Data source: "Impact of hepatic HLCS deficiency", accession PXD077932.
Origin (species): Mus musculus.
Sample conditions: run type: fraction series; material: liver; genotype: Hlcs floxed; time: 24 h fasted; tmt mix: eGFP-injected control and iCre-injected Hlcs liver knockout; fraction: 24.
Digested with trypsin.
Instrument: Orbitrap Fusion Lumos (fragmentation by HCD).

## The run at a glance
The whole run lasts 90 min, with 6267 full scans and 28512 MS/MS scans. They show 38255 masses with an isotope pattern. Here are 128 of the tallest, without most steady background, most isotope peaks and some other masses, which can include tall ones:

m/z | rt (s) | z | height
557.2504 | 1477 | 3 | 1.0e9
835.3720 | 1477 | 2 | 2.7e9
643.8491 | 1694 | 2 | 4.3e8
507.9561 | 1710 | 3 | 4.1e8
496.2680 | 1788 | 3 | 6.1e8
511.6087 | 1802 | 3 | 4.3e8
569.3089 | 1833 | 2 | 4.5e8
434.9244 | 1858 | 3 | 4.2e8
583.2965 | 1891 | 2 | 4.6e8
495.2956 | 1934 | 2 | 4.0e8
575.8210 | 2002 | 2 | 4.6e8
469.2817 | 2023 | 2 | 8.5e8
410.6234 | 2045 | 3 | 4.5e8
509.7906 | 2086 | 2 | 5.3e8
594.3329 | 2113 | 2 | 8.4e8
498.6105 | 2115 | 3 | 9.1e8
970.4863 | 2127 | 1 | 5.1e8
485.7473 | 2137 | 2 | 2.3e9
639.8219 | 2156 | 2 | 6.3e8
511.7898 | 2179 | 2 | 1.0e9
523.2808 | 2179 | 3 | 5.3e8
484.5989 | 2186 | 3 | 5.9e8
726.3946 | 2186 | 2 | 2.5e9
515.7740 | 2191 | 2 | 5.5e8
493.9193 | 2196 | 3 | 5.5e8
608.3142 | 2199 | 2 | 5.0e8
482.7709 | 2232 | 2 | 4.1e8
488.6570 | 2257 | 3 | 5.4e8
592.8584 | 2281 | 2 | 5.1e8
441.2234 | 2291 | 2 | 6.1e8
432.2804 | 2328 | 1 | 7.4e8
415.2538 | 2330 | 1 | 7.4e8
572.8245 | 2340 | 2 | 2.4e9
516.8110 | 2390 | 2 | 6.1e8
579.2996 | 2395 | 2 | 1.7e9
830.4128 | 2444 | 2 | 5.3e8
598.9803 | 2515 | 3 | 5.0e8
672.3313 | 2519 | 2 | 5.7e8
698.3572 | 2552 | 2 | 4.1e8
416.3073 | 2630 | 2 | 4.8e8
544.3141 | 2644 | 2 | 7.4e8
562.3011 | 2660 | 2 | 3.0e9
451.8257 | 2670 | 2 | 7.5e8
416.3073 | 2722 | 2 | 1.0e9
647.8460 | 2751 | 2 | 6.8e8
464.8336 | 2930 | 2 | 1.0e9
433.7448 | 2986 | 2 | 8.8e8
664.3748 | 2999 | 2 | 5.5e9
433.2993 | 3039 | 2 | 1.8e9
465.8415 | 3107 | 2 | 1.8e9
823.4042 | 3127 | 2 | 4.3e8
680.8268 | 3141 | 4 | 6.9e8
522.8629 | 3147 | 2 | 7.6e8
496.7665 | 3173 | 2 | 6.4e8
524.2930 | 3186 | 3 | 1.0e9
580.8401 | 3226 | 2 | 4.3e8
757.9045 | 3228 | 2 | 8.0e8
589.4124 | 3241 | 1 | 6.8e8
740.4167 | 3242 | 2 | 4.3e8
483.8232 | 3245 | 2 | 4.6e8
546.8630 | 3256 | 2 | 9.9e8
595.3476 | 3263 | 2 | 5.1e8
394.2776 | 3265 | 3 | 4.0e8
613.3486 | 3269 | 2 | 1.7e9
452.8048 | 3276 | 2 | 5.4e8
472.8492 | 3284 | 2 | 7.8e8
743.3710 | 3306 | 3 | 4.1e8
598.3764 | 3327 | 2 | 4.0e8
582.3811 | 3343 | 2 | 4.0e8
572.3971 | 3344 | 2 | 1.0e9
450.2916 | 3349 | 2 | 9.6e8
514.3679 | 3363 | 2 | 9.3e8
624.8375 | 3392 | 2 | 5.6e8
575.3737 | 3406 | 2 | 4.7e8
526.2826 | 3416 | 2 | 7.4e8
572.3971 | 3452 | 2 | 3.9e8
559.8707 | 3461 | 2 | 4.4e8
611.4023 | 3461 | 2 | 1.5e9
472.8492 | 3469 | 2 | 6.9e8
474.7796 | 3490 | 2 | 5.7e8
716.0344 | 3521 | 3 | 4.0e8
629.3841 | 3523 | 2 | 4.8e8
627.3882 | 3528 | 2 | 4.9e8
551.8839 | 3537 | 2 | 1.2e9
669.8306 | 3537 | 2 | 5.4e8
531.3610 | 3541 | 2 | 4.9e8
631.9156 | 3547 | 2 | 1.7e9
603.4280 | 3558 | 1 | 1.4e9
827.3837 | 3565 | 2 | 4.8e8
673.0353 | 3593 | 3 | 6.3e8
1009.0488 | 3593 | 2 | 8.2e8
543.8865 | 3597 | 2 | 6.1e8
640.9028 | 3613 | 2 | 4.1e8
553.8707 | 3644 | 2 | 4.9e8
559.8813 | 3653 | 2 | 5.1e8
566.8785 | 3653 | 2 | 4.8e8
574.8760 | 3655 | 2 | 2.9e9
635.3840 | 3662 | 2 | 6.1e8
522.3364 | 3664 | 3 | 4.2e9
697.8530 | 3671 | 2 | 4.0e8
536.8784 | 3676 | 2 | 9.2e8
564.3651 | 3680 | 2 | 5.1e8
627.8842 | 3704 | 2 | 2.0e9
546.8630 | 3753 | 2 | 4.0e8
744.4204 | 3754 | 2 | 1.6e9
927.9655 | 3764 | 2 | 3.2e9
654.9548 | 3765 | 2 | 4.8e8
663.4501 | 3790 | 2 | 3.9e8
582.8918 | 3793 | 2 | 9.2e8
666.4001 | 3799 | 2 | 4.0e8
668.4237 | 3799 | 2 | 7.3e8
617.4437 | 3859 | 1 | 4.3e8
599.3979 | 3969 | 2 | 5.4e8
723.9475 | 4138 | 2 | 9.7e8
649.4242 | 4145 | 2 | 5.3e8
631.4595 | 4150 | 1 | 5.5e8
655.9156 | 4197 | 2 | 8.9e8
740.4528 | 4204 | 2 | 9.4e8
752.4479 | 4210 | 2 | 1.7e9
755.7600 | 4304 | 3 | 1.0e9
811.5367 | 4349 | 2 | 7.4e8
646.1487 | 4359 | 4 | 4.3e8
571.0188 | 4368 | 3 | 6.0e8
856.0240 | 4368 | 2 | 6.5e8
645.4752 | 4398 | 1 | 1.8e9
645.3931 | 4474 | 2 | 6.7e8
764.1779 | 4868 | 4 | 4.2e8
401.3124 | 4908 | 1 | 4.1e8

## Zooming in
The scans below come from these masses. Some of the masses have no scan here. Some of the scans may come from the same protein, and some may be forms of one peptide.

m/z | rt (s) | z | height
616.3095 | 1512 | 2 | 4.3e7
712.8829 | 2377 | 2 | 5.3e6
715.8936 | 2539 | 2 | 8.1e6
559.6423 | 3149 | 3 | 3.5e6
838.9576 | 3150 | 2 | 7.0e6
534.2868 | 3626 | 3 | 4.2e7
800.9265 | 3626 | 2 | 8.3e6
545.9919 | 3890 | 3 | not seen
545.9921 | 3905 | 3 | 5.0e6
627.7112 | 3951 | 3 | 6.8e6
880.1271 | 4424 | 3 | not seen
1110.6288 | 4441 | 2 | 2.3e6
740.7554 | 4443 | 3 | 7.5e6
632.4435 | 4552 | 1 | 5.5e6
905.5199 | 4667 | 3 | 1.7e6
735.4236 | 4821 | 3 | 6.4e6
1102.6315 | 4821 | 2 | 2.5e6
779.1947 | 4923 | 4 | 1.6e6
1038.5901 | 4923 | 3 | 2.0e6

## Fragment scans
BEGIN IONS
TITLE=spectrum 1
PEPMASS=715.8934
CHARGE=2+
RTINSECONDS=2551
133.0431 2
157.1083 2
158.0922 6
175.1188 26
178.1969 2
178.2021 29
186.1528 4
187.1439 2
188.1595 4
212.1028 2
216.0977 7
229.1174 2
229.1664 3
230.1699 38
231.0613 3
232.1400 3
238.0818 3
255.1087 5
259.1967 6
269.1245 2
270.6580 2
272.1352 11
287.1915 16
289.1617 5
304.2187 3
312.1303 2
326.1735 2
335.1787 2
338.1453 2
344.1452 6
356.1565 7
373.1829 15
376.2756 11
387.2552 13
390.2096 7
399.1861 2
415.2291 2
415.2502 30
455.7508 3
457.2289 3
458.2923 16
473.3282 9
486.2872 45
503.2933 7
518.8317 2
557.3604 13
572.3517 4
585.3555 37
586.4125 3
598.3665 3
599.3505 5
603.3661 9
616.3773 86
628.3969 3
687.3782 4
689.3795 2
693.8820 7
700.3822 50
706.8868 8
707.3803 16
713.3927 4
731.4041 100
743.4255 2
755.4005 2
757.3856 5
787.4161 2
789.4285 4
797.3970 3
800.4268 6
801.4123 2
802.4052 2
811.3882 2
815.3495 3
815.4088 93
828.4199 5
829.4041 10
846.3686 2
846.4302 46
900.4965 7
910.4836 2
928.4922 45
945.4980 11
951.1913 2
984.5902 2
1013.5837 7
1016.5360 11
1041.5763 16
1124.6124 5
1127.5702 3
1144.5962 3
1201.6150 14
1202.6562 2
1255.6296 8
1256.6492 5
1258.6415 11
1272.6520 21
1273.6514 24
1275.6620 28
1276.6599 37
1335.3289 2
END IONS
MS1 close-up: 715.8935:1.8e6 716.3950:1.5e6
Leading candidate: (+229.16)-GQAVN(+0.98)DLITNR
How sure: 99%
Source protein: Carboxylesterase 1F (Ces1f, Q91WU0)
Explained peaks: 175.1188 y_1 +R | 289.1617 y_2 +N | 390.2096 y_3 +T | 503.2933 y_4 +I | 616.3773 y_5 +L | 731.4041 y_6 +D | 846.4302 y_7 +N(+0.98) | 945.4980 y_8 +V | 1016.5360 y_9 +A | 1144.5962 y_10 +Q | 287.1915 b_1 +(+229.16)-G | 415.2502 b_2 +Q | 486.2872 b_3 +A | 585.3555 b_4 +V | 700.3822 b_5 +N(+0.98) | 815.4088 b_6 +D | 928.4922 b_7 +L | 1041.5763 b_8 +I | 157.1083 y_1-H2O | 158.0922 y_1-NH3 | 272.1352 y_2-NH3 | 373.1829 y_3-NH3 | 598.3665 y_5-H2O | 599.3505 y_5-NH3 | 713.3927 y_6-H2O | 828.4199 y_7-H2O | 829.4041 y_7-NH3 | 1127.5702 y_10-NH3 | 797.3970 b_6-H2O | 910.4836 b_7-H2O | 1124.6124 b_9-H2O | 259.1967 a_1 | 387.2552 a_2 | 458.2923 a_3 | 557.3604 a_4 | 787.4161 a_6 | 900.4965 a_7 | 1013.5837 a_8 | 706.8868 p-H2O(2+) | 707.3803 p-NH3(2+) | 216.0977 int TN | 229.1174 int DL | 231.0613 int N(+0.98)D | 344.1452 int N(+0.98)DL | 457.2289 int N(+0.98)DLI | 230.1699 intact tag

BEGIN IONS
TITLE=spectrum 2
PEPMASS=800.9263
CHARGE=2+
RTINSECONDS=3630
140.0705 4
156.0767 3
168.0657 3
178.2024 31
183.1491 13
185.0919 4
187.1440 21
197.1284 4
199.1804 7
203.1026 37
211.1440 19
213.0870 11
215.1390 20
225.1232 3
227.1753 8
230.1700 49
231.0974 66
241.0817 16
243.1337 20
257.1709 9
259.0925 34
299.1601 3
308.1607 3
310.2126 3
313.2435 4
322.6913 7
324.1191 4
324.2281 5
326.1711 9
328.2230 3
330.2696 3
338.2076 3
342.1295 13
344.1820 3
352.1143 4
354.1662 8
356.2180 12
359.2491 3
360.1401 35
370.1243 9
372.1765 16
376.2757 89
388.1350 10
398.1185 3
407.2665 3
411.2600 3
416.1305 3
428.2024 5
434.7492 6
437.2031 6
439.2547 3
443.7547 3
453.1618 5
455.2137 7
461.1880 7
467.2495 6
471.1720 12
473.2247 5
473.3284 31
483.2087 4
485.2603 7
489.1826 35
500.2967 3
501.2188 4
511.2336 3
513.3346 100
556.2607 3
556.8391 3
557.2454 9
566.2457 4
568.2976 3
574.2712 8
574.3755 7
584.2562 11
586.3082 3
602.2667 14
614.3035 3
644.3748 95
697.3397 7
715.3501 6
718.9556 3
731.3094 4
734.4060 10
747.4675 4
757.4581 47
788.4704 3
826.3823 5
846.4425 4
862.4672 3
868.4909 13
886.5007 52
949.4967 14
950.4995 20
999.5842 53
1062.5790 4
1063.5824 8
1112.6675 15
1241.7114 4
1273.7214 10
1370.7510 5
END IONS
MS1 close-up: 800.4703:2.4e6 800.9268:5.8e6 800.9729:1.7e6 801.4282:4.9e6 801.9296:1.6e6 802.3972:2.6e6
Leading candidate: TEEELLEIMHK(+229.16)
How sure: 99%
Source protein: Carboxylesterase 1F (Ces1f, Q91WU0)
Explained peaks: 376.2757 y_1 +K(+229.16) | 513.3346 y_2 +H | 644.3748 y_3 +M | 757.4581 y_4 +I | 886.5007 y_5 +E | 443.7547 y_5(2+) | 999.5842 y_6 +L | 500.2967 y_6(2+) | 1112.6675 y_7 +L | 556.8391 y_7(2+) | 1241.7114 y_8 +E | 1370.7510 y_9 +E | 231.0974 b_2 +TE | 360.1401 b_3 +E | 489.1826 b_4 +E | 602.2667 b_5 +L | 715.3501 b_6 +L | 359.2491 y_1-NH3 | 868.4909 y_5-H2O | 434.7492 y_5-H2O(2+) | 213.0870 b_2-H2O | 342.1295 b_3-H2O | 471.1720 b_4-H2O | 584.2562 b_5-H2O | 697.3397 b_6-H2O | 826.3823 b_7-H2O | 203.1026 a_2 | 461.1880 a_4 | 574.2712 a_5 | 199.1804 int LL-CO | 215.1390 int EL-CO | 225.1232 int EL-H2O | 227.1753 int LL | 241.0817 int EE-H2O | 243.1337 int EL | 259.0925 int EE | 338.2076 int ELL-H2O | 354.1662 int EEL-H2O | 356.2180 int ELL | 370.1243 int EEE-H2O | 372.1765 int EEL | 388.1350 int EEE | 485.2603 int EELL | 501.2188 int EEEL | 511.2336 int EIMH | 230.1700 intact tag

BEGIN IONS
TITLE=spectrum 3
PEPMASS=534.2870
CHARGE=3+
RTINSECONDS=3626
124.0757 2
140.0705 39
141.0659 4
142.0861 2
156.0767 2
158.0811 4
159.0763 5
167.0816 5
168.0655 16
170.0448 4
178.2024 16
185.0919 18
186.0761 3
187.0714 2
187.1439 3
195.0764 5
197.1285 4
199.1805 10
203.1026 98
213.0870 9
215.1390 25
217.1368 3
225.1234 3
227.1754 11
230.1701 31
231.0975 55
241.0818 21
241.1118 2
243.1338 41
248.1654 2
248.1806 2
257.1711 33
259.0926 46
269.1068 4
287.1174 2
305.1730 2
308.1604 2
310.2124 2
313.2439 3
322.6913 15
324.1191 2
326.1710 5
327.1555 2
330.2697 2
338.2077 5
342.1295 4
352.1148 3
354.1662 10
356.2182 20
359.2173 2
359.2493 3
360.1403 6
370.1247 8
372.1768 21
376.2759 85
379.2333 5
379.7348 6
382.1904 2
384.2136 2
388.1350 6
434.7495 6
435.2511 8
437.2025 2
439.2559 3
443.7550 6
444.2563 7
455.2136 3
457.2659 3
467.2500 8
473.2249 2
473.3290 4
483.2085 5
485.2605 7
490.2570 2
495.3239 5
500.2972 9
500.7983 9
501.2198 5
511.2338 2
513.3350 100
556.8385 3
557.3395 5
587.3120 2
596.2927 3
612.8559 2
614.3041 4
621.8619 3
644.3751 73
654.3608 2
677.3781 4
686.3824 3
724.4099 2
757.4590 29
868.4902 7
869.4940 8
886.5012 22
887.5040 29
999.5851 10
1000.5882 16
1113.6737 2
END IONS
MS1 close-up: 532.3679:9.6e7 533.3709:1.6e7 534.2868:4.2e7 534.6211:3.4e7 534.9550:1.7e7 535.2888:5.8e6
Same neutral mass as scan 2, in a different charge state and at about the same time. Recurring here: scan 2's y_2, y_3, y_4, y_5, y_5(2+), y_6, y_6(2+) and y_7(2+).
Leading candidate: TEEELLEIMHK(+229.16)
How sure: 99%
Source protein: Carboxylesterase 1F (Ces1f, Q91WU0)
Explained peaks: 376.2759 y_1 +K(+229.16) | 513.3350 y_2 +H | 257.1711 y_2(2+) | 644.3751 y_3 +M | 322.6913 y_3(2+) | 757.4590 y_4 +I | 379.2333 y_4(2+) | 886.5012 y_5 +E | 443.7550 y_5(2+) | 999.5851 y_6 +L | 500.2972 y_6(2+) | 556.8385 y_7(2+) +L | 231.0975 b_2 +TE | 360.1403 b_3 +E | 359.2493 y_1-NH3 | 495.3239 y_2-H2O | 868.4902 y_5-H2O | 434.7495 y_5-H2O(2+) | 213.0870 b_2-H2O | 342.1295 b_3-H2O | 203.1026 a_2 | 199.1805 int LL-CO | 215.1390 int EL-CO | 225.1234 int EL-H2O | 227.1754 int LL | 241.0818 int EE-H2O | 241.1118 int MH-CO | 243.1338 int EL | 259.0926 int EE | 269.1068 int MH | 338.2077 int ELL-H2O | 354.1662 int EEL-H2O | 356.2182 int ELL | 370.1247 int EEE-H2O | 372.1768 int EEL | 382.1904 int IMH | 388.1350 int EEE | 485.2605 int EELL | 501.2198 int EEEL | 511.2338 int EIMH | 230.1701 intact tag | 500.7983 y_6(2+) iso1 | 869.4940 y_5-H2O iso1

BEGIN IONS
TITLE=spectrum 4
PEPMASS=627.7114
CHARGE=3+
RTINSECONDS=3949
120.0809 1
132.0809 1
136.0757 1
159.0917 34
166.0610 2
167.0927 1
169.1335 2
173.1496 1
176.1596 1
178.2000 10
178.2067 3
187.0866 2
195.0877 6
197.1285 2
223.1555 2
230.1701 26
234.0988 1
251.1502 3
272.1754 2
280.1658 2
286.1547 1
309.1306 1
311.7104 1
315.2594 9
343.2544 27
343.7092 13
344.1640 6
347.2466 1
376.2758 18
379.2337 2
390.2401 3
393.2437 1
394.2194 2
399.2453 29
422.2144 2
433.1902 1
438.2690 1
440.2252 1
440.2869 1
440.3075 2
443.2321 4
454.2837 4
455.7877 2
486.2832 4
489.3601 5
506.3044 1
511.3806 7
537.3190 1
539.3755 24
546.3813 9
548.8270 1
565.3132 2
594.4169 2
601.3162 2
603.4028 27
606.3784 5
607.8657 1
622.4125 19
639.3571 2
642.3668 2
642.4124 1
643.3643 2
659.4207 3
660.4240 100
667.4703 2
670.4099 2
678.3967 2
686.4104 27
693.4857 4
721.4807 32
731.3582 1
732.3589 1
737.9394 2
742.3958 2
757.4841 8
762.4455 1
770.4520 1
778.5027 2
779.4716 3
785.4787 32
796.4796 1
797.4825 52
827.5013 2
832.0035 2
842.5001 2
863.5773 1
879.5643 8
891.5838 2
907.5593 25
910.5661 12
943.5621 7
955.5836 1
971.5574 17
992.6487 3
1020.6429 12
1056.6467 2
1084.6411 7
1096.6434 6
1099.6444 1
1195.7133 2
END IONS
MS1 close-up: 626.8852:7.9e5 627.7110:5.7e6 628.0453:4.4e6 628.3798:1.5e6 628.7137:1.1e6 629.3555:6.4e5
Leading candidate: (+229.16)-LPVM(+15.99)VWIHGGGLK(+229.16)
How sure: 99%
Source protein: Carboxylesterase 1F (Ces1f, Q91WU0)
Explained peaks: 376.2758 y_1 +K(+229.16) | 489.3601 y_2 +L | 546.3813 y_3 +G | 603.4028 y_4 +G | 660.4240 y_5 +G | 797.4825 y_6 +H | 399.2453 y_6(2+) | 910.5661 y_7 +I | 455.7877 y_7(2+) | 1096.6434 y_8 +W | 548.8270 y_8(2+) | 1195.7133 y_9 +V | 343.2544 b_1 +(+229.16)-L | 440.3075 b_2 +P | 539.3755 b_3 +V | 686.4104 b_4 +M(+15.99) | 785.4787 b_5 +V | 971.5574 b_6 +W | 1084.6411 b_7 +I | 622.4125 b_4-CH4SO | 721.4807 b_5-CH4SO | 907.5593 b_6-CH4SO | 1020.6429 b_7-CH4SO | 315.2594 a_1 | 511.3806 a_3 | 757.4841 a_5 | 943.5621 a_6 | 1056.6467 a_7 | 606.3784 p-CH4SO(3+) | 167.0927 int HG-CO | 169.1335 int PV-CO | 195.0877 int HG | 197.1285 int PV | 223.1555 int IH-CO | 251.1502 int IH | 286.1547 int VW | 309.1306 int HGGG | 344.1640 int PVM(+15.99) | 433.1902 int M(+15.99)VW | 443.2321 int PVM(+15.99)V | 742.3958 int PVM(+15.99)VWI | 159.0917 immonium W | 230.1701 intact tag

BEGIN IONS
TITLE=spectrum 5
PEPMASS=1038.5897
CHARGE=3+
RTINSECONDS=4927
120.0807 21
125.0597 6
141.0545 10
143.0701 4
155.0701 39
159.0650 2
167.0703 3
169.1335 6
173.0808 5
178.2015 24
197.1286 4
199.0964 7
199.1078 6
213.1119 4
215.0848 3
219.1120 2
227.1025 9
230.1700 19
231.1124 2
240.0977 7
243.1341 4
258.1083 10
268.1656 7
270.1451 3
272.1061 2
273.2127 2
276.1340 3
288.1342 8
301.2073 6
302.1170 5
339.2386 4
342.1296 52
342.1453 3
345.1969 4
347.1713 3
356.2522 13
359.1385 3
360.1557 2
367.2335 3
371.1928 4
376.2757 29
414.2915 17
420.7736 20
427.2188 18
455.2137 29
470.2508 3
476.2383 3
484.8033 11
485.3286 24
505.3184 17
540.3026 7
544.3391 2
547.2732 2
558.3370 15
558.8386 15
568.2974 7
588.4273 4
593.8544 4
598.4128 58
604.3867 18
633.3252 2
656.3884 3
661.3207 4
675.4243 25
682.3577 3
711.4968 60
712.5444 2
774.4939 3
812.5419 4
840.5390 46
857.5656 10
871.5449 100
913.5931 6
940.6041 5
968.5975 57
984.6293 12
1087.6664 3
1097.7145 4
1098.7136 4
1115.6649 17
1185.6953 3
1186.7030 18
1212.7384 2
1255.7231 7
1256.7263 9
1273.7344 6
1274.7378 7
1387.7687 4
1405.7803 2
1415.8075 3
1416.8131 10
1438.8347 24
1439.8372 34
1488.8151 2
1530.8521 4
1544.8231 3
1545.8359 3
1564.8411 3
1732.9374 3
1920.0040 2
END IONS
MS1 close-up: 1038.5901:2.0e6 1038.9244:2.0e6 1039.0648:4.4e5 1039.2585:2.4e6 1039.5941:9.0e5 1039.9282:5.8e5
Leading candidate: (+229.16)-AIALLEQFASMTGIPEDIIPVAVEK(+229.16)
How sure: 99%
Source protein: Carboxylesterase 1F (Ces1f, Q91WU0)
Explained peaks: 376.2757 y_1 +K(+229.16) | 505.3184 y_2 +E | 604.3867 y_3 +V | 675.4243 y_4 +A | 774.4939 y_5 +V | 871.5449 y_6 +P | 984.6293 y_7 +I | 1097.7145 y_8 +I | 1212.7384 y_9 +D | 1438.8347 y_11 +PE | 301.2073 b_1 +(+229.16)-A | 414.2915 b_2 +I | 485.3286 b_3 +A | 598.4128 b_4 +L | 711.4968 b_5 +L | 840.5390 b_6 +E | 968.5975 b_7 +Q | 1115.6649 b_8 +F | 1186.7030 b_9 +A | 1273.7344 b_10 +S | 1255.7231 b_10-H2O | 1544.8231 b_13-H2O | 273.2127 a_1 | 812.5419 a_6 | 940.6041 a_7 | 1087.6664 a_8 | 169.1335 int PV-CO | 197.1286 int PV | 199.1078 int PE-CO | 219.1120 int FA | 227.1025 int PE | 240.0977 int EQ-H2O | 243.1341 int LE | 258.1083 int EQ | 268.1656 int GIP | 276.1340 int QF | 342.1296 int PED | 347.1713 int QFA | 367.2335 int PVAV | 371.1928 int LEQ | 455.2137 int IPED | 568.2974 int PEDII | 120.0807 immonium F | 230.1700 intact tag | 1098.7136 y_8 iso1 | 1256.7263 b_10-H2O iso1 | 1274.7378 b_10 iso1 | 1439.8372 y_11 iso1 | 1545.8359 b_13-H2O iso1

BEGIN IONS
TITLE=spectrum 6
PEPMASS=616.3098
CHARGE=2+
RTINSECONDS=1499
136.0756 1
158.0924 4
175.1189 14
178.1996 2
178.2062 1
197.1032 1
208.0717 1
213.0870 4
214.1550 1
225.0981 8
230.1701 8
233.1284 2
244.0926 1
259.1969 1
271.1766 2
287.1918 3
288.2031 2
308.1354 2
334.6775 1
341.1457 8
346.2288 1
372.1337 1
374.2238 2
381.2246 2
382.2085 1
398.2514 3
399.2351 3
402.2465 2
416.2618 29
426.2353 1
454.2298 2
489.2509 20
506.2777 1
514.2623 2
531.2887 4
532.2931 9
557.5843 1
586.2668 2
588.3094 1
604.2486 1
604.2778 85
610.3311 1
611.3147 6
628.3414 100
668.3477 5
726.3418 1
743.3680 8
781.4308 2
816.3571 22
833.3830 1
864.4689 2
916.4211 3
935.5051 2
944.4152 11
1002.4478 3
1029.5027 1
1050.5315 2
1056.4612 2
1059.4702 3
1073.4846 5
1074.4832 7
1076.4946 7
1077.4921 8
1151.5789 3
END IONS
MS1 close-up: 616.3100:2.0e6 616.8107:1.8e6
Leading candidate: (+229.16)-GSDDPDQIR
How sure: 99%
Source protein: Carboxylesterase 1F (Ces1f, Q91WU0)
Explained peaks: 175.1189 y_1 +R | 288.2031 y_2 +I | 416.2618 y_3 +Q | 531.2887 y_4 +D | 628.3414 y_5 +P | 743.3680 y_6 +D | 287.1918 b_1 +(+229.16)-G | 374.2238 b_2 +S | 489.2509 b_3 +D | 604.2778 b_4 +D | 816.3571 b_6 +PD | 944.4152 b_7 +Q | 158.0924 y_1-NH3 | 271.1766 y_2-NH3 | 398.2514 y_3-H2O | 399.2351 y_3-NH3 | 514.2623 y_4-NH3 | 610.3311 y_5-H2O | 611.3147 y_5-NH3 | 726.3418 y_6-NH3 | 586.2668 b_4-H2O | 259.1969 a_1 | 346.2288 a_2 | 916.4211 a_7 | 213.0870 int DP | 244.0926 int DQ | 341.1457 int PDQ | 454.2298 int PDQI | 230.1701 intact tag

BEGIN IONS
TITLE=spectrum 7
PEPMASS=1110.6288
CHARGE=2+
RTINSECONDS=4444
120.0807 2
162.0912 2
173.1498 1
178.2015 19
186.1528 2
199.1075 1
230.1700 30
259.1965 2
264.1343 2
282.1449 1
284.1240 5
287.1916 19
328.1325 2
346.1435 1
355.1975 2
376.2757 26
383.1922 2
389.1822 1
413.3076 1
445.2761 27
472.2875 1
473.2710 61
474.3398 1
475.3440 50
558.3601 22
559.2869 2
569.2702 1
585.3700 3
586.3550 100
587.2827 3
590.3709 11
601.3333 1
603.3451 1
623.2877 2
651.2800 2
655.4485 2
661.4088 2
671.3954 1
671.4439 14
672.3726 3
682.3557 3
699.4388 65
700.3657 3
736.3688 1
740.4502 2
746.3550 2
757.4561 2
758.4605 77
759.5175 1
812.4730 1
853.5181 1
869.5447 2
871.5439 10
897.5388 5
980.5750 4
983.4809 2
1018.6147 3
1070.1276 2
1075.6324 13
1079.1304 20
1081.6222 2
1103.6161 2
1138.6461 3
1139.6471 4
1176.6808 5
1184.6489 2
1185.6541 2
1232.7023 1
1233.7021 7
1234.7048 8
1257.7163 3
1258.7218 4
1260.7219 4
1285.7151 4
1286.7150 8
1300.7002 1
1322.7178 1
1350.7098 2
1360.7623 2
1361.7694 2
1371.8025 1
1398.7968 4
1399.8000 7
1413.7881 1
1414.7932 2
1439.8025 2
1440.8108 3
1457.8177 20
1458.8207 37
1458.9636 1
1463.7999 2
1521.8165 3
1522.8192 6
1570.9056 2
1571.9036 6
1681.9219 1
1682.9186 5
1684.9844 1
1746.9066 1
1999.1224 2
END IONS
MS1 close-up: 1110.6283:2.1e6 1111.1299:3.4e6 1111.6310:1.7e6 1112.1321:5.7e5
Leading candidate: (+229.16)-GWLLPTM(+15.99)TGFLPADVK(+229.16)
How sure: 99%
Source protein: Carboxylesterase 1F (Ces1f, Q91WU0)
Explained peaks: 376.2757 y_1 +K(+229.16) | 475.3440 y_2 +V | 590.3709 y_3 +D | 661.4088 y_4 +A | 758.4605 y_5 +P | 871.5439 y_6 +L | 1018.6147 y_7 +F | 1075.6324 y_8 +G | 1176.6808 y_9 +T | 1521.8165 y_12 +PTM(+15.99) | 287.1916 b_1 +(+229.16)-G | 473.2710 b_2 +W | 586.3550 b_3 +L | 699.4388 b_4 +L | 897.5388 b_6 +PT | 740.4502 y_5-H2O | 1360.7623 y_11-CH4SO | 1457.8177 y_12-CH4SO | 1570.9056 y_13-CH4SO | 980.5750 b_7-CH4SO | 1081.6222 b_8-CH4SO | 1138.6461 b_9-CH4SO | 1285.7151 b_10-CH4SO | 1398.7968 b_11-CH4SO | 1681.9219 b_14-CH4SO | 259.1965 a_1 | 445.2761 a_2 | 558.3601 a_3 | 671.4439 a_4 | 869.5447 a_6 | 199.1075 int PT | 284.1240 int PAD | 328.1325 int PTM(+15.99)-H2O | 346.1435 int PTM(+15.99) | 383.1922 int PADV | 651.2800 int PTM(+15.99)TGF | 120.0807 immonium F | 230.1700 intact tag | 1361.7694 y_11-CH4SO iso1

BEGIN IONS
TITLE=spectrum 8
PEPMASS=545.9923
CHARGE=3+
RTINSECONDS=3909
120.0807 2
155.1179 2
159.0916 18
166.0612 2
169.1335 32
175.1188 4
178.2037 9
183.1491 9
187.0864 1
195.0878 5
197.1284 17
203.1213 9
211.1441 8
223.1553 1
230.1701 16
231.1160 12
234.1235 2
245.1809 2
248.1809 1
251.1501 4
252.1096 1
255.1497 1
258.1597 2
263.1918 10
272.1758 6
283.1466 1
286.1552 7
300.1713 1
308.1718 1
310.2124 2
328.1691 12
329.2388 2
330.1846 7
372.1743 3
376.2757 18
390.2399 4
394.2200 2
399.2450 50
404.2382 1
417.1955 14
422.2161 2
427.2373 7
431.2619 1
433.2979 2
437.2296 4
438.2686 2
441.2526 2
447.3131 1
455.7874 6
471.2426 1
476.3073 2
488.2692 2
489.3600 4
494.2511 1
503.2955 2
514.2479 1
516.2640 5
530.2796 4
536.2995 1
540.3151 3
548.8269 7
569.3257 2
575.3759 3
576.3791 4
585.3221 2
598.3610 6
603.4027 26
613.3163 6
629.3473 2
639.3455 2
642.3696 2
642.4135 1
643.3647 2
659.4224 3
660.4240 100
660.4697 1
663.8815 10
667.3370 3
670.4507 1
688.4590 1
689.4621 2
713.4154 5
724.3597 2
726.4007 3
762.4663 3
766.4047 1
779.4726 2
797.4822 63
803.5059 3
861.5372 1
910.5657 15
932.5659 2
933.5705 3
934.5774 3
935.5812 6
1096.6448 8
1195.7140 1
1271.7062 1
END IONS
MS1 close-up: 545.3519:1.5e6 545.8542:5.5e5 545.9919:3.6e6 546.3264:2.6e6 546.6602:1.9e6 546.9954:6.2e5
Relative to scan 4, the neutral mass is about 245.16 Da lighter. Recurring here: that scan's y_5, y_6, y_6(2+), y_7, y_7(2+), y_8, y_8(2+) and y_9. Moved by the same mass: that scan's b_4 to 441.2526, b_6 to 726.4007.
Leading candidate: LPVMVWIHGGGLK(+229.16)
How sure: 99%
Source protein: Carboxylesterase 1F (Ces1f, Q91WU0)
Explained peaks: 376.2757 y_1 +K(+229.16) | 489.3600 y_2 +L | 245.1809 y_2(2+) | 603.4027 y_4 +GG | 660.4240 y_5 +G | 797.4822 y_6 +H | 399.2450 y_6(2+) | 910.5657 y_7 +I | 455.7874 y_7(2+) | 1096.6448 y_8 +W | 548.8269 y_8(2+) | 1195.7140 y_9 +V | 598.3610 y_9(2+) | 663.8815 y_10(2+) +M | 713.4154 y_11(2+) +V | 211.1441 b_2 +LP | 310.2124 b_3 +V | 441.2526 b_4 +M | 726.4007 b_6 +VW | 183.1491 a_2 | 169.1335 int PV-CO | 195.0878 int HG | 197.1284 int PV | 203.1213 int VM-CO | 223.1553 int IH-CO | 231.1160 int VM | 251.1501 int IH | 252.1096 int HGG | 258.1597 int VW-CO | 272.1758 int WI-CO | 286.1552 int VW | 300.1713 int WI | 308.1718 int IHG | 328.1691 int PVM | 330.1846 int VMV | 417.1955 int MVW | 427.2373 int PVMV | 437.2296 int WIH | 494.2511 int WIHG | 516.2640 int VMVW | 530.2796 int MVWI | 536.2995 int VWIH | 613.3163 int PVMVW | 159.0916 immonium W | 230.1701 intact tag

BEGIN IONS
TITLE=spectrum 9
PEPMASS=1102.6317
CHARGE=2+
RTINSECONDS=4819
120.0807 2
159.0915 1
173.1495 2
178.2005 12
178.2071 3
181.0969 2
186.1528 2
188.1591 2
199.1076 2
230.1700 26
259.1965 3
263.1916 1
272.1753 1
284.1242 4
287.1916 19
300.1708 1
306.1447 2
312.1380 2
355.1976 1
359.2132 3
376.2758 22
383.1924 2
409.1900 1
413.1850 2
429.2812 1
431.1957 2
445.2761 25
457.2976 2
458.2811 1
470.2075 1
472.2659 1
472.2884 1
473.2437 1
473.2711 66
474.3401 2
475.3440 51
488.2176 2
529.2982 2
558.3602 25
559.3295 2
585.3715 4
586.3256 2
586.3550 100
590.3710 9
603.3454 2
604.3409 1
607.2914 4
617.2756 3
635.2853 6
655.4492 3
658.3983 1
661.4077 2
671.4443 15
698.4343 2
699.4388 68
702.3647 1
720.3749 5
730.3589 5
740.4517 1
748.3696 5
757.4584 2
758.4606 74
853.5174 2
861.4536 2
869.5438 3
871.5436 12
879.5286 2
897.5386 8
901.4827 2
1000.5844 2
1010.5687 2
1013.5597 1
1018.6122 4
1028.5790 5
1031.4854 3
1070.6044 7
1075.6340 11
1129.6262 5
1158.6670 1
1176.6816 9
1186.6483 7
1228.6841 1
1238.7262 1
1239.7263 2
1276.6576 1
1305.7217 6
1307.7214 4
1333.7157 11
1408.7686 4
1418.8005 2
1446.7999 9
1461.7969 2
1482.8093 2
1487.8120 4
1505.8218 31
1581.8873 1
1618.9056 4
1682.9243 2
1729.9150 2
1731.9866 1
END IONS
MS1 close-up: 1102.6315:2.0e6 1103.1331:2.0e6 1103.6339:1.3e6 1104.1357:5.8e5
Compared with scan 7, this peptide measures about 15.99 Da lighter. Recurring here: that scan's y_2, y_3, y_4, y_5, y_6, y_7, y_8 and y_9. Moved by the same mass: that scan's y_12 to 1505.8218.
Leading candidate: (+229.16)-GWLLPTMTGFLPADVK(+229.16)
How sure: 99%
Source protein: Carboxylesterase 1F (Ces1f, Q91WU0)
Explained peaks: 376.2758 y_1 +K(+229.16) | 475.3440 y_2 +V | 590.3710 y_3 +D | 661.4077 y_4 +A | 758.4606 y_5 +P | 871.5436 y_6 +L | 1018.6122 y_7 +F | 1075.6340 y_8 +G | 1176.6816 y_9 +T | 1307.7214 y_10 +M | 1408.7686 y_11 +T | 1505.8218 y_12 +P | 1618.9056 y_13 +L | 1731.9866 y_14 +L | 287.1916 b_1 +(+229.16)-G | 473.2711 b_2 +W | 586.3550 b_3 +L | 699.4388 b_4 +L | 897.5386 b_6 +PT | 1028.5790 b_7 +M | 1129.6262 b_8 +T | 1186.6483 b_9 +G | 1333.7157 b_10 +F | 1446.7999 b_11 +L | 1729.9150 b_14 +PAD | 740.4517 y_5-H2O | 1158.6670 y_9-H2O | 1487.8120 y_12-H2O | 879.5286 b_6-H2O | 1010.5687 b_7-H2O | 259.1965 a_1 | 445.2761 a_2 | 558.3602 a_3 | 671.4443 a_4 | 869.5438 a_6 | 1000.5844 a_7 | 1305.7217 a_10 | 1418.8005 a_11 | 181.0969 int PT-H2O | 199.1076 int PT | 272.1753 int WL-CO | 284.1242 int PAD | 300.1708 int WL | 306.1447 int TGF | 383.1924 int PADV | 431.1957 int PTMT | 488.2176 int PTMTG | 635.2853 int PTMTGF | 120.0807 immonium F | 159.0915 immonium W | 230.1700 intact tag

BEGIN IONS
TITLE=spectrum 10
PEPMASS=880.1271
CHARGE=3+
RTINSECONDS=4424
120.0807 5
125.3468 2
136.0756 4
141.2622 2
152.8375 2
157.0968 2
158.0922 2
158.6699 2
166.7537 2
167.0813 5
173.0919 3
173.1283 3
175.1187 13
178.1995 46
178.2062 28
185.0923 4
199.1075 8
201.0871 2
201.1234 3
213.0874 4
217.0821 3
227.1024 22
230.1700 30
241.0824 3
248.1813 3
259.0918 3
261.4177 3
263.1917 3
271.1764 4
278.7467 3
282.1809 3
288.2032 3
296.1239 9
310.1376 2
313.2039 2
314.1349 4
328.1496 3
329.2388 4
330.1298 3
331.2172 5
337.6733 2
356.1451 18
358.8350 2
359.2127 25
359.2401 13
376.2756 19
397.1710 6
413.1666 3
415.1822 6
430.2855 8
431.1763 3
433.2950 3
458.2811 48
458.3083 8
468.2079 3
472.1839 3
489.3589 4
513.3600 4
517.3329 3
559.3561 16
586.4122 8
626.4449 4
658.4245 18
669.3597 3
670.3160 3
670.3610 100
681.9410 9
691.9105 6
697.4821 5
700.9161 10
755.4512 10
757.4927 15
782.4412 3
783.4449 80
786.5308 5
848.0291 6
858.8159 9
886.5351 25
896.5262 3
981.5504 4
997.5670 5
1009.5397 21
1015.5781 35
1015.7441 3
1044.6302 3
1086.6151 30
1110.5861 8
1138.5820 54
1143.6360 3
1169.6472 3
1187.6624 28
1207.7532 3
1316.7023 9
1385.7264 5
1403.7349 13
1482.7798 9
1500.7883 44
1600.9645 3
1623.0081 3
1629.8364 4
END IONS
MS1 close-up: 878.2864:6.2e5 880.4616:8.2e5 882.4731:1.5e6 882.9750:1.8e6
Leading candidate: (+229.16)-EVPDLPEEPSETAEEVVTVALR
How sure: 99%
Source protein: UBX domain-containing protein 8 (Ubxn8, Q9QZ49)
Explained peaks: 175.1187 y_1 +R | 288.2032 y_2 +L | 359.2401 y_3 +A | 458.3083 y_4 +V | 559.3561 y_5 +T | 658.4245 y_6 +V | 757.4927 y_7 +V | 886.5351 y_8 +E | 1015.5781 y_9 +E | 1086.6151 y_10 +A | 1187.6624 y_11 +T | 1316.7023 y_12 +E | 1403.7349 y_13 +S | 1500.7883 y_14 +P | 1629.8364 y_15 +E | 359.2127 b_1 +(+229.16)-E | 458.2811 b_2 +V | 670.3610 b_4 +PD | 783.4449 b_5 +L | 1009.5397 b_7 +PE | 1138.5820 b_8 +E | 158.0922 y_1-NH3 | 271.1764 y_2-NH3 | 997.5670 y_9-H2O | 1169.6472 y_11-H2O | 1385.7264 y_13-H2O | 1482.7798 y_14-H2O | 331.2172 a_1 | 430.2855 a_2 | 755.4512 a_5 | 981.5504 a_7 | 1110.5861 a_8 | 157.0968 int PS-CO | 167.0813 int PS-H2O | 173.0919 int TA | 173.1283 int VT-CO | 185.0923 int PS | 199.1075 int PE-CO | 201.0871 int AE | 201.1234 int VT | 213.0874 int PD | 217.0821 int SE | 227.1024 int PE | 241.0824 int EE-H2O | 259.0918 int EE | 296.1239 int EPS-H2O | 314.1349 int EPS | 330.1298 int AEE | 356.1451 int PEE | 415.1822 int PSET | 431.1763 int ETAE | 230.1700 intact tag
Probable second peptide in the scan: (+229.16)-GLLLAFAEQPIK(+229.16) (2+, m/z 879.55): 376.2756 y_1 | 489.3589 y_2 | 513.3600 b_3 | 586.4122 y_3 | 626.4449 b_4 | 697.4821 b_5 | 1044.6302 b_8

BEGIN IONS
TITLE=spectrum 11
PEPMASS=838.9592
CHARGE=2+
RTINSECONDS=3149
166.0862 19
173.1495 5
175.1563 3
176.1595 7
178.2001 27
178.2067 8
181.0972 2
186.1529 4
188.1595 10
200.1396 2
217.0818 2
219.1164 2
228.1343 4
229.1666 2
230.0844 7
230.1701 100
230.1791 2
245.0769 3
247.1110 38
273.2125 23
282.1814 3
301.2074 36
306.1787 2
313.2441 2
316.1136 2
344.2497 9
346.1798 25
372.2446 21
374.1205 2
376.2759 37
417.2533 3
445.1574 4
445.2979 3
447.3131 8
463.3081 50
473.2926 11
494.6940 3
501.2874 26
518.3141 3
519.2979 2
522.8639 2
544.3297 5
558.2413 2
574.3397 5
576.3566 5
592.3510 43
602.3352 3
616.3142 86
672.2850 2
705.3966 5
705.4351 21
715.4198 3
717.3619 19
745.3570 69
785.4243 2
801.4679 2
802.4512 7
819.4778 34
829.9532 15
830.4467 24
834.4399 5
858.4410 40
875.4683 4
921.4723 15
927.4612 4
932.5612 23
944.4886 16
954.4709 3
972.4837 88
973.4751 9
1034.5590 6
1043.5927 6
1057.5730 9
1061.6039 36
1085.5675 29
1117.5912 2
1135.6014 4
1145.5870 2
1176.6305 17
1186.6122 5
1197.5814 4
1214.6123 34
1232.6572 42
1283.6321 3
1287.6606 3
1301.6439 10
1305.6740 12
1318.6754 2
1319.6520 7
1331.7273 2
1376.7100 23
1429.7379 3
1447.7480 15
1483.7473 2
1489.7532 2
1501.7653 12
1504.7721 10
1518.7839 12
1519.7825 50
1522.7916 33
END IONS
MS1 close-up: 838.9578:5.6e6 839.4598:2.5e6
Leading candidate: (+229.16)-AAEDELNIESK(+229.16)
How sure: 99%
Source protein: Mitochondrial inner membrane m-AAA protease component paraplegin (Spg7, Q3ULF4)
Explained peaks: 376.2759 y_1 +K(+229.16) | 463.3081 y_2 +S | 592.3510 y_3 +E | 705.4351 y_4 +I | 819.4778 y_5 +N | 932.5612 y_6 +L | 1061.6039 y_7 +E | 1176.6305 y_8 +D | 1305.6740 y_9 +E | 1376.7100 y_10 +A | 301.2074 b_1 +(+229.16)-A | 372.2446 b_2 +A | 501.2874 b_3 +E | 616.3142 b_4 +D | 745.3570 b_5 +E | 858.4410 b_6 +L | 972.4837 b_7 +N | 1085.5675 b_8 +I | 1214.6123 b_9 +E | 1301.6439 b_10 +S | 445.2979 y_2-H2O | 574.3397 y_3-H2O | 801.4679 y_5-H2O | 802.4512 y_5-NH3 | 1043.5927 y_7-H2O | 1287.6606 y_9-H2O | 954.4709 b_7-H2O | 1197.5814 b_9-NH3 | 1283.6321 b_10-H2O | 273.2125 a_1 | 344.2497 a_2 | 473.2926 a_3 | 717.3619 a_5 | 944.4886 a_7 | 1057.5730 a_8 | 1186.6122 a_9 | 829.9532 p-H2O(2+) | 830.4467 p-NH3(2+) | 200.1396 int LN-CO | 217.0818 int ES | 228.1343 int LN | 245.0769 int ED | 316.1136 int AED | 374.1205 int EDE | 445.1574 int AEDE | 230.1701 intact tag

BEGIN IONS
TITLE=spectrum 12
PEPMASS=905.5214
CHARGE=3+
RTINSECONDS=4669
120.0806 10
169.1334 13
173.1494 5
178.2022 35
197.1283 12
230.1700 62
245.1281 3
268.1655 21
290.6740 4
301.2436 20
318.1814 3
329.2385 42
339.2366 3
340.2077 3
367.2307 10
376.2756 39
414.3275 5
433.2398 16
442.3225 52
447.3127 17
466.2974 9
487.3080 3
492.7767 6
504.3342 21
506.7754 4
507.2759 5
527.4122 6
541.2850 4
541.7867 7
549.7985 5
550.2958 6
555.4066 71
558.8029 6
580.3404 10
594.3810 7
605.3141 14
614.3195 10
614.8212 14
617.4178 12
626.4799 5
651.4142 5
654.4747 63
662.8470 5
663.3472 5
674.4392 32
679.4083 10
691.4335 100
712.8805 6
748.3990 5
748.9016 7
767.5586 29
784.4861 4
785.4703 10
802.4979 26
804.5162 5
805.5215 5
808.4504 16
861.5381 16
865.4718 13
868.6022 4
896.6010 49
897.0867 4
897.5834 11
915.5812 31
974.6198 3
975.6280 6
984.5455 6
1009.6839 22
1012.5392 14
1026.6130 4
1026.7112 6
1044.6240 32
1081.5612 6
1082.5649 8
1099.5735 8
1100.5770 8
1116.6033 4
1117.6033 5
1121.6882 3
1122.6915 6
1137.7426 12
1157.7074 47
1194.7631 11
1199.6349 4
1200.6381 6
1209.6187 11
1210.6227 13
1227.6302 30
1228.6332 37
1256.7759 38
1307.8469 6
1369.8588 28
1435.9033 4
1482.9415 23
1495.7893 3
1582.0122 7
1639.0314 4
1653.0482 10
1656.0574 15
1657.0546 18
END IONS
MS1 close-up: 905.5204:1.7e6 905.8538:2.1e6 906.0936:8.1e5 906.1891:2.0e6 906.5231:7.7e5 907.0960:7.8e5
Leading candidate: (+229.16)-HVNVEGFSQPVAVFLGIPFAK(+229.16)
How sure: 99%
Source protein: Carboxylesterase 1F (Ces1f, Q91WU0)
Explained peaks: 376.2756 y_1 +K(+229.16) | 447.3127 y_2 +A | 594.3810 y_3 +F | 691.4335 y_4 +P | 804.5162 y_5 +I | 861.5381 y_6 +G | 974.6198 y_7 +L | 1121.6882 y_8 +F | 367.2307 b_1 +(+229.16)-H | 466.2974 b_2 +V | 580.3404 b_3 +N | 290.6740 b_3(2+) | 679.4083 b_4 +V | 340.2077 b_4(2+) | 808.4504 b_5 +E | 865.4718 b_6 +G | 433.2398 b_6(2+) | 1012.5392 b_7 +F | 506.7754 b_7(2+) | 1099.5735 b_8 +S | 550.2958 b_8(2+) | 1227.6302 b_9 +Q | 614.3195 b_9(2+) | 662.8470 b_10(2+) +P | 1081.5612 b_8-H2O | 541.2850 b_8-H2O(2+) | 1209.6187 b_9-H2O | 605.3141 b_9-H2O(2+) | 339.2366 a_1 | 651.4142 a_4 | 984.5455 a_7 | 1199.6349 a_9 | 268.1655 int PVA | 318.1814 int AVF | 120.0806 immonium F | 230.1700 intact tag | 507.2759 b_7(2+) iso1 | 614.8212 b_9(2+) iso1 | 663.3472 b_10(2+) iso1 | 805.5215 y_5 iso1 | 1082.5649 b_8-H2O iso1 | 1100.5770 b_8 iso1 | 1210.6227 b_9-H2O iso1 | 1228.6332 b_9 iso1

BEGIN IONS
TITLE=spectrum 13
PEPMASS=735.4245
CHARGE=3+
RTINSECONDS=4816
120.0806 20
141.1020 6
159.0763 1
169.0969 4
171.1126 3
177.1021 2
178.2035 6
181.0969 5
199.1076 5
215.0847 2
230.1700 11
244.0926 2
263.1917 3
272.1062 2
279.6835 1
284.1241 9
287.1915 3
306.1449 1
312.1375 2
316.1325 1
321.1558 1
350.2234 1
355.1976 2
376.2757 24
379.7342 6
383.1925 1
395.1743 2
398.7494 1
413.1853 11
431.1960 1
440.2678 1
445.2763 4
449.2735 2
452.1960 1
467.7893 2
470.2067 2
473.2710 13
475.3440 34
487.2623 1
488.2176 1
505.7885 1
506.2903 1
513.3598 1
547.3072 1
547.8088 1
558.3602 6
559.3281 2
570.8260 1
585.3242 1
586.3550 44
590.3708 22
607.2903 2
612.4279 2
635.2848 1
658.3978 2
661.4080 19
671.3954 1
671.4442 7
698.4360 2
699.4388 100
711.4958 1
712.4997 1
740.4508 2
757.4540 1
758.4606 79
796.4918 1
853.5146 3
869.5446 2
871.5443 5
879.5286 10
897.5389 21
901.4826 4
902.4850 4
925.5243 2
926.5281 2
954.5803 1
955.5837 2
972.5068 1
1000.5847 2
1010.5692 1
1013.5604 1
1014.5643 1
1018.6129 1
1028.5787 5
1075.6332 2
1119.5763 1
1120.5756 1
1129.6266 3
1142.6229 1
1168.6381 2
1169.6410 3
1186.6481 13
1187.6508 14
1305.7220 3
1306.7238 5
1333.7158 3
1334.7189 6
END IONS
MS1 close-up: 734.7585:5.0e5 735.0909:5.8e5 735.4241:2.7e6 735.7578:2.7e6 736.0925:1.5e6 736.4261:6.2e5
Same neutral mass as scan 9, at another charge and at about the same time. The peaks in common include that scan's y_1, y_2, y_3, y_4, y_5, y_6, y_7 and y_8.
Leading candidate: (+229.16)-GWLLPTMTGFLPADVK(+229.16)
How sure: 99%
Source protein: Carboxylesterase 1F (Ces1f, Q91WU0)
Explained peaks: 376.2757 y_1 +K(+229.16) | 475.3440 y_2 +V | 590.3708 y_3 +D | 661.4080 y_4 +A | 758.4606 y_5 +P | 379.7342 y_5(2+) | 871.5443 y_6 +L | 1018.6129 y_7 +F | 1075.6332 y_8 +G | 287.1915 b_1 +(+229.16)-G | 473.2710 b_2 +W | 586.3550 b_3 +L | 699.4388 b_4 +L | 796.4918 b_5 +P | 897.5389 b_6 +T | 1028.5787 b_7 +M | 1129.6266 b_8 +T | 1186.6481 b_9 +G | 1333.7158 b_10 +F | 740.4508 y_5-H2O | 879.5286 b_6-H2O | 1010.5692 b_7-H2O | 1168.6381 b_9-H2O | 445.2763 a_2 | 558.3602 a_3 | 671.4442 a_4 | 869.5446 a_6 | 1000.5847 a_7 | 1305.7220 a_10 | 141.1020 int PA-CO | 159.0763 int TG | 169.0969 int PA | 171.1126 int PT-CO | 181.0969 int PT-H2O | 199.1076 int PT | 284.1241 int PAD | 306.1449 int TGF | 383.1925 int PADV | 431.1960 int PTMT | 488.2176 int PTMTG | 635.2848 int PTMTGF | 120.0806 immonium F | 230.1700 intact tag | 1169.6410 b_9-H2O iso1 | 1187.6508 b_9 iso1

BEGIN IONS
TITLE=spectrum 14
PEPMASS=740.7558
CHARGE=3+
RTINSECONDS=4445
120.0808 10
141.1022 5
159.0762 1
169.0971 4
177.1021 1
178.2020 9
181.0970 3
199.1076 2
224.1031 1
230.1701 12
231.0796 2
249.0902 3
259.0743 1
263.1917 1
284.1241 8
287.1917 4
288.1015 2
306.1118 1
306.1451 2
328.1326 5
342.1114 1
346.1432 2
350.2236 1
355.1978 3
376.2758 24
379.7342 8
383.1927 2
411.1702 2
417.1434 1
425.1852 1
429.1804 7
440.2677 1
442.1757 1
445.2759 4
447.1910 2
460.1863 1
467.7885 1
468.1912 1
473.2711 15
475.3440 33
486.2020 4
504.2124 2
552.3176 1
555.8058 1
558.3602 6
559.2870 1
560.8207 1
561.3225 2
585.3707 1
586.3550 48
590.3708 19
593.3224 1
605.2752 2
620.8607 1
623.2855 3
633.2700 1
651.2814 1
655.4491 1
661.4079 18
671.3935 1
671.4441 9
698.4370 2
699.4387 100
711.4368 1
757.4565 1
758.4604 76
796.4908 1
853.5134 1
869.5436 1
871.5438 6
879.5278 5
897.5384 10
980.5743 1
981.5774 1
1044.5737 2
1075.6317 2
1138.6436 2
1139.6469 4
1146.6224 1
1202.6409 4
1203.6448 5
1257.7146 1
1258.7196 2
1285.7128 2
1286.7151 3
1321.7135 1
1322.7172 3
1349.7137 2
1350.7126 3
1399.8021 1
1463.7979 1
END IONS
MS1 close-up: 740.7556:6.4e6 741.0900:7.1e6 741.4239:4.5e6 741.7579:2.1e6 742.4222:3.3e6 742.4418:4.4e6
The same neutral mass as scan 7, at another charge and at about the same time. The peaks in common include scan 7's b_6, y_1, y_2, y_3, y_4, y_5, y_6 and y_8.
Leading candidate: (+229.16)-GWLLPTM(+15.99)TGFLPADVK(+229.16)
How sure: 99%
Source protein: Carboxylesterase 1F (Ces1f, Q91WU0)
Explained peaks: 376.2758 y_1 +K(+229.16) | 475.3440 y_2 +V | 590.3708 y_3 +D | 661.4079 y_4 +A | 758.4604 y_5 +P | 379.7342 y_5(2+) | 871.5438 y_6 +L | 1075.6317 y_8 +GF | 287.1917 b_1 +(+229.16)-G | 473.2711 b_2 +W | 586.3550 b_3 +L | 699.4387 b_4 +L | 796.4908 b_5 +P | 897.5384 b_6 +T | 1044.5737 b_7 +M(+15.99) | 1202.6409 b_9 +TG | 1349.7137 b_10 +F | 879.5278 b_6-H2O | 980.5743 b_7-CH4SO | 1138.6436 b_9-CH4SO | 1285.7128 b_10-CH4SO | 445.2759 a_2 | 558.3602 a_3 | 671.4441 a_4 | 869.5436 a_6 | 1321.7135 a_10 | 141.1022 int PA-CO | 159.0762 int TG | 169.0971 int PA | 181.0970 int PT-H2O | 199.1076 int PT | 231.0796 int TM(+15.99)-H2O | 249.0902 int TM(+15.99) | 284.1241 int PAD | 288.1015 int M(+15.99)TG-H2O | 306.1118 int M(+15.99)TG | 306.1451 int TGF | 328.1326 int PTM(+15.99)-H2O | 346.1432 int PTM(+15.99) | 383.1927 int PADV | 447.1910 int PTM(+15.99)T | 504.2124 int PTM(+15.99)TG | 651.2814 int PTM(+15.99)TGF | 120.0808 immonium F | 230.1701 intact tag | 981.5774 b_7-CH4SO iso1 | 1203.6448 b_9 iso1 | 1286.7151 b_10-CH4SO iso1 | 1350.7126 b_10 iso1

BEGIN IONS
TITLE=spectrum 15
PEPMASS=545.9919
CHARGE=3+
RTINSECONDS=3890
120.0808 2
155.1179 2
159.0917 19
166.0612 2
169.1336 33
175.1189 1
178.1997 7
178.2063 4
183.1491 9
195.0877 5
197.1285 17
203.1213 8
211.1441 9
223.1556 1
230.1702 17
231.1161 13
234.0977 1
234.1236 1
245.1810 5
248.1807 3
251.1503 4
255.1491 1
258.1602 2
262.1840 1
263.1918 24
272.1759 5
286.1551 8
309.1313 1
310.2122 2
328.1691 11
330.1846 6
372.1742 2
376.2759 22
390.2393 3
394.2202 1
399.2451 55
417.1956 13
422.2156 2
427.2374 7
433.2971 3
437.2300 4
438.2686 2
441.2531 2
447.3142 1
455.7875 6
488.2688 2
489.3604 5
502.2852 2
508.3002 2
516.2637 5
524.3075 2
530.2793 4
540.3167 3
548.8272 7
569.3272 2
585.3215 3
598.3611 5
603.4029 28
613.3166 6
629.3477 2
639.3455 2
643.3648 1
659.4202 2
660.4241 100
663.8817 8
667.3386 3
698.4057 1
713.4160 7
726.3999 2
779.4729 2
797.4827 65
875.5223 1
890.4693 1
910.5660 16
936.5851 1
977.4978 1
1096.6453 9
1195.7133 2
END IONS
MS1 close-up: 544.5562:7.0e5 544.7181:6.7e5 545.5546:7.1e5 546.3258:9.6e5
Same precursor as scan 8 and at about the same time. Shared peaks include that scan's y_7, y_7(2+), y_8, y_8(2+), y_9, y_9(2+), y_10(2+) and y_11(2+).
Leading candidate: LPVMVWIHGGGLK(+229.16)
How sure: 99%
Source protein: Carboxylesterase 1F (Ces1f, Q91WU0)
Explained peaks: 376.2759 y_1 +K(+229.16) | 489.3604 y_2 +L | 245.1810 y_2(2+) | 603.4029 y_4 +GG | 660.4241 y_5 +G | 797.4827 y_6 +H | 399.2451 y_6(2+) | 910.5660 y_7 +I | 455.7875 y_7(2+) | 1096.6453 y_8 +W | 548.8272 y_8(2+) | 1195.7133 y_9 +V | 598.3611 y_9(2+) | 663.8817 y_10(2+) +M | 713.4160 y_11(2+) +V | 508.3002 y_12(3+) +P | 211.1441 b_2 +LP | 310.2122 b_3 +V | 441.2531 b_4 +M | 540.3167 b_5 +V | 726.3999 b_6 +W | 183.1491 a_2 | 698.4057 a_6 | 169.1336 int PV-CO | 195.0877 int HG | 197.1285 int PV | 203.1213 int VM-CO | 223.1556 int IH-CO | 231.1161 int VM | 251.1503 int IH | 258.1602 int VW-CO | 286.1551 int VW | 309.1313 int HGGG | 328.1691 int PVM | 330.1846 int VMV | 417.1956 int MVW | 427.2374 int PVMV | 437.2300 int WIH | 516.2637 int VMVW | 530.2793 int MVWI | 613.3166 int PVMVW | 159.0917 immonium W | 230.1702 intact tag

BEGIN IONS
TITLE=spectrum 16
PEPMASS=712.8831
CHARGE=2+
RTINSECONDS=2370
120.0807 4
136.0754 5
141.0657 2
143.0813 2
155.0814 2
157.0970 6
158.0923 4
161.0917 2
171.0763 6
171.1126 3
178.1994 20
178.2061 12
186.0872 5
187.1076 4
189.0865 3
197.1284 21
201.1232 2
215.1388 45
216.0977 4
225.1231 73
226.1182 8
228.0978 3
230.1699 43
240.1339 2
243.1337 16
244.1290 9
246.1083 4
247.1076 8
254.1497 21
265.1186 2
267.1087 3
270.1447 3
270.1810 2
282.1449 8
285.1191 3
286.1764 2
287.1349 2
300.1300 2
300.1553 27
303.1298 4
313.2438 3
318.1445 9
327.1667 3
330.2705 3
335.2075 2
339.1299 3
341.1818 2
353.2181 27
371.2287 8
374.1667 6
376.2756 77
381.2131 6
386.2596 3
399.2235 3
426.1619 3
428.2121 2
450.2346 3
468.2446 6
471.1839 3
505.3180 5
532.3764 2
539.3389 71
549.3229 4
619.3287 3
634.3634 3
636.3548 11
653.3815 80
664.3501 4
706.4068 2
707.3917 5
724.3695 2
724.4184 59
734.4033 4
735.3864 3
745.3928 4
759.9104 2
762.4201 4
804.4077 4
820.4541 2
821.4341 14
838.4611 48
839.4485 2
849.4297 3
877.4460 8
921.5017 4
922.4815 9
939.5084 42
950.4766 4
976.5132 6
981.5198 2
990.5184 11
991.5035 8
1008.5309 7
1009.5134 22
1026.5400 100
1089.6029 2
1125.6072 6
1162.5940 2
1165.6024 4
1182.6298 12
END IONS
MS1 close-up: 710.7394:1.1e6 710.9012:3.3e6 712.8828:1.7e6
Leading candidate: ELGVSTNANYK(+229.16)
How sure: 99%
Source protein: Ubiquitin-like domain-containing CTD phosphatase 1 (Ublcp1, Q8BGR9)
Explained peaks: 376.2756 y_1 +K(+229.16) | 539.3389 y_2 +Y | 653.3815 y_3 +N | 724.4184 y_4 +A | 838.4611 y_5 +N | 939.5084 y_6 +T | 1026.5400 y_7 +S | 1125.6072 y_8 +V | 1182.6298 y_9 +G | 243.1337 b_2 +EL | 300.1553 b_3 +G | 399.2235 b_4 +V | 636.3548 y_3-NH3 | 706.4068 y_4-H2O | 707.3917 y_4-NH3 | 821.4341 y_5-NH3 | 921.5017 y_6-H2O | 922.4815 y_6-NH3 | 1008.5309 y_7-H2O | 1009.5134 y_7-NH3 | 1165.6024 y_9-NH3 | 225.1231 b_2-H2O | 282.1449 b_3-H2O | 381.2131 b_4-H2O | 468.2446 b_5-H2O | 215.1388 a_2 | 371.2287 a_4 | 157.0970 int GV | 158.0923 int NA-CO | 161.0917 int ST-CO | 171.0763 int ST-H2O | 171.1126 int LG | 186.0872 int NA | 187.1076 int VS | 189.0865 int ST | 216.0977 int TN | 226.1182 int GVS-H2O | 244.1290 int GVS | 270.1810 int LGV | 285.1191 int STN-H2O | 287.1349 int TNA | 300.1300 int NAN | 303.1298 int STN | 374.1667 int STNA | 136.0754 immonium Y | 230.1699 intact tag

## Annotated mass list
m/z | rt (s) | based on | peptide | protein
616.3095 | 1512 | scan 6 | (+229.16)-GSDDPDQIR | Ces1f
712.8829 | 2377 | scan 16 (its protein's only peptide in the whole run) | ELGVSTNANYK(+229.16) | Ublcp1 (rests on one peptide)
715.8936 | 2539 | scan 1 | (+229.16)-GQAVN(+0.98)DLITNR | Ces1f
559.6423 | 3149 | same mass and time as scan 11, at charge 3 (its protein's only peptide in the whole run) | (+229.16)-AAEDELNIESK(+229.16) | Spg7 (rests on one peptide)
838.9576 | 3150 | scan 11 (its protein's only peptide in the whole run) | (+229.16)-AAEDELNIESK(+229.16) | Spg7 (rests on one peptide)
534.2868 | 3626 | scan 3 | TEEELLEIMHK(+229.16) | Ces1f
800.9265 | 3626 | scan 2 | TEEELLEIMHK(+229.16) | Ces1f
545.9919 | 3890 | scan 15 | LPVMVWIHGGGLK(+229.16) | Ces1f
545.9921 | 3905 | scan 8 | LPVMVWIHGGGLK(+229.16) | Ces1f
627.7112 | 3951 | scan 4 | (+229.16)-LPVM(+15.99)VWIHGGGLK(+229.16) | Ces1f
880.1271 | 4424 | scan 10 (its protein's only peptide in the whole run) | (+229.16)-EVPDLPEEPSETAEEVVTVALR | Ubxn8 (rests on one peptide)
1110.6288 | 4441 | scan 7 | (+229.16)-GWLLPTM(+15.99)TGFLPADVK(+229.16) | Ces1f
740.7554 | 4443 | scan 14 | (+229.16)-GWLLPTM(+15.99)TGFLPADVK(+229.16) | Ces1f
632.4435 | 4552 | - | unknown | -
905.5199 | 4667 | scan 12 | (+229.16)-HVNVEGFSQPVAVFLGIPFAK(+229.16) | Ces1f
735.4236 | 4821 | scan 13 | (+229.16)-GWLLPTMTGFLPADVK(+229.16) | Ces1f
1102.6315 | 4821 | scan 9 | (+229.16)-GWLLPTMTGFLPADVK(+229.16) | Ces1f
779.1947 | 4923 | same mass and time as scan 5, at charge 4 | (+229.16)-AIALLEQFASMTGIPEDIIPVAVEK(+229.16) | Ces1f
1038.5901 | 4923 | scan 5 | (+229.16)-AIALLEQFASMTGIPEDIIPVAVEK(+229.16) | Ces1f

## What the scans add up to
- Scans 1, 2, 3, 4, 5, 6, 7, 8, 9, 12, 13, 14 and 15: 7 peptides of Carboxylesterase 1F (Ces1f, Q91WU0). These scans cover residues 37-57, 94-104, 133-145, 289-299, 355-370, 376-400 and 404-412 of its 561 residues.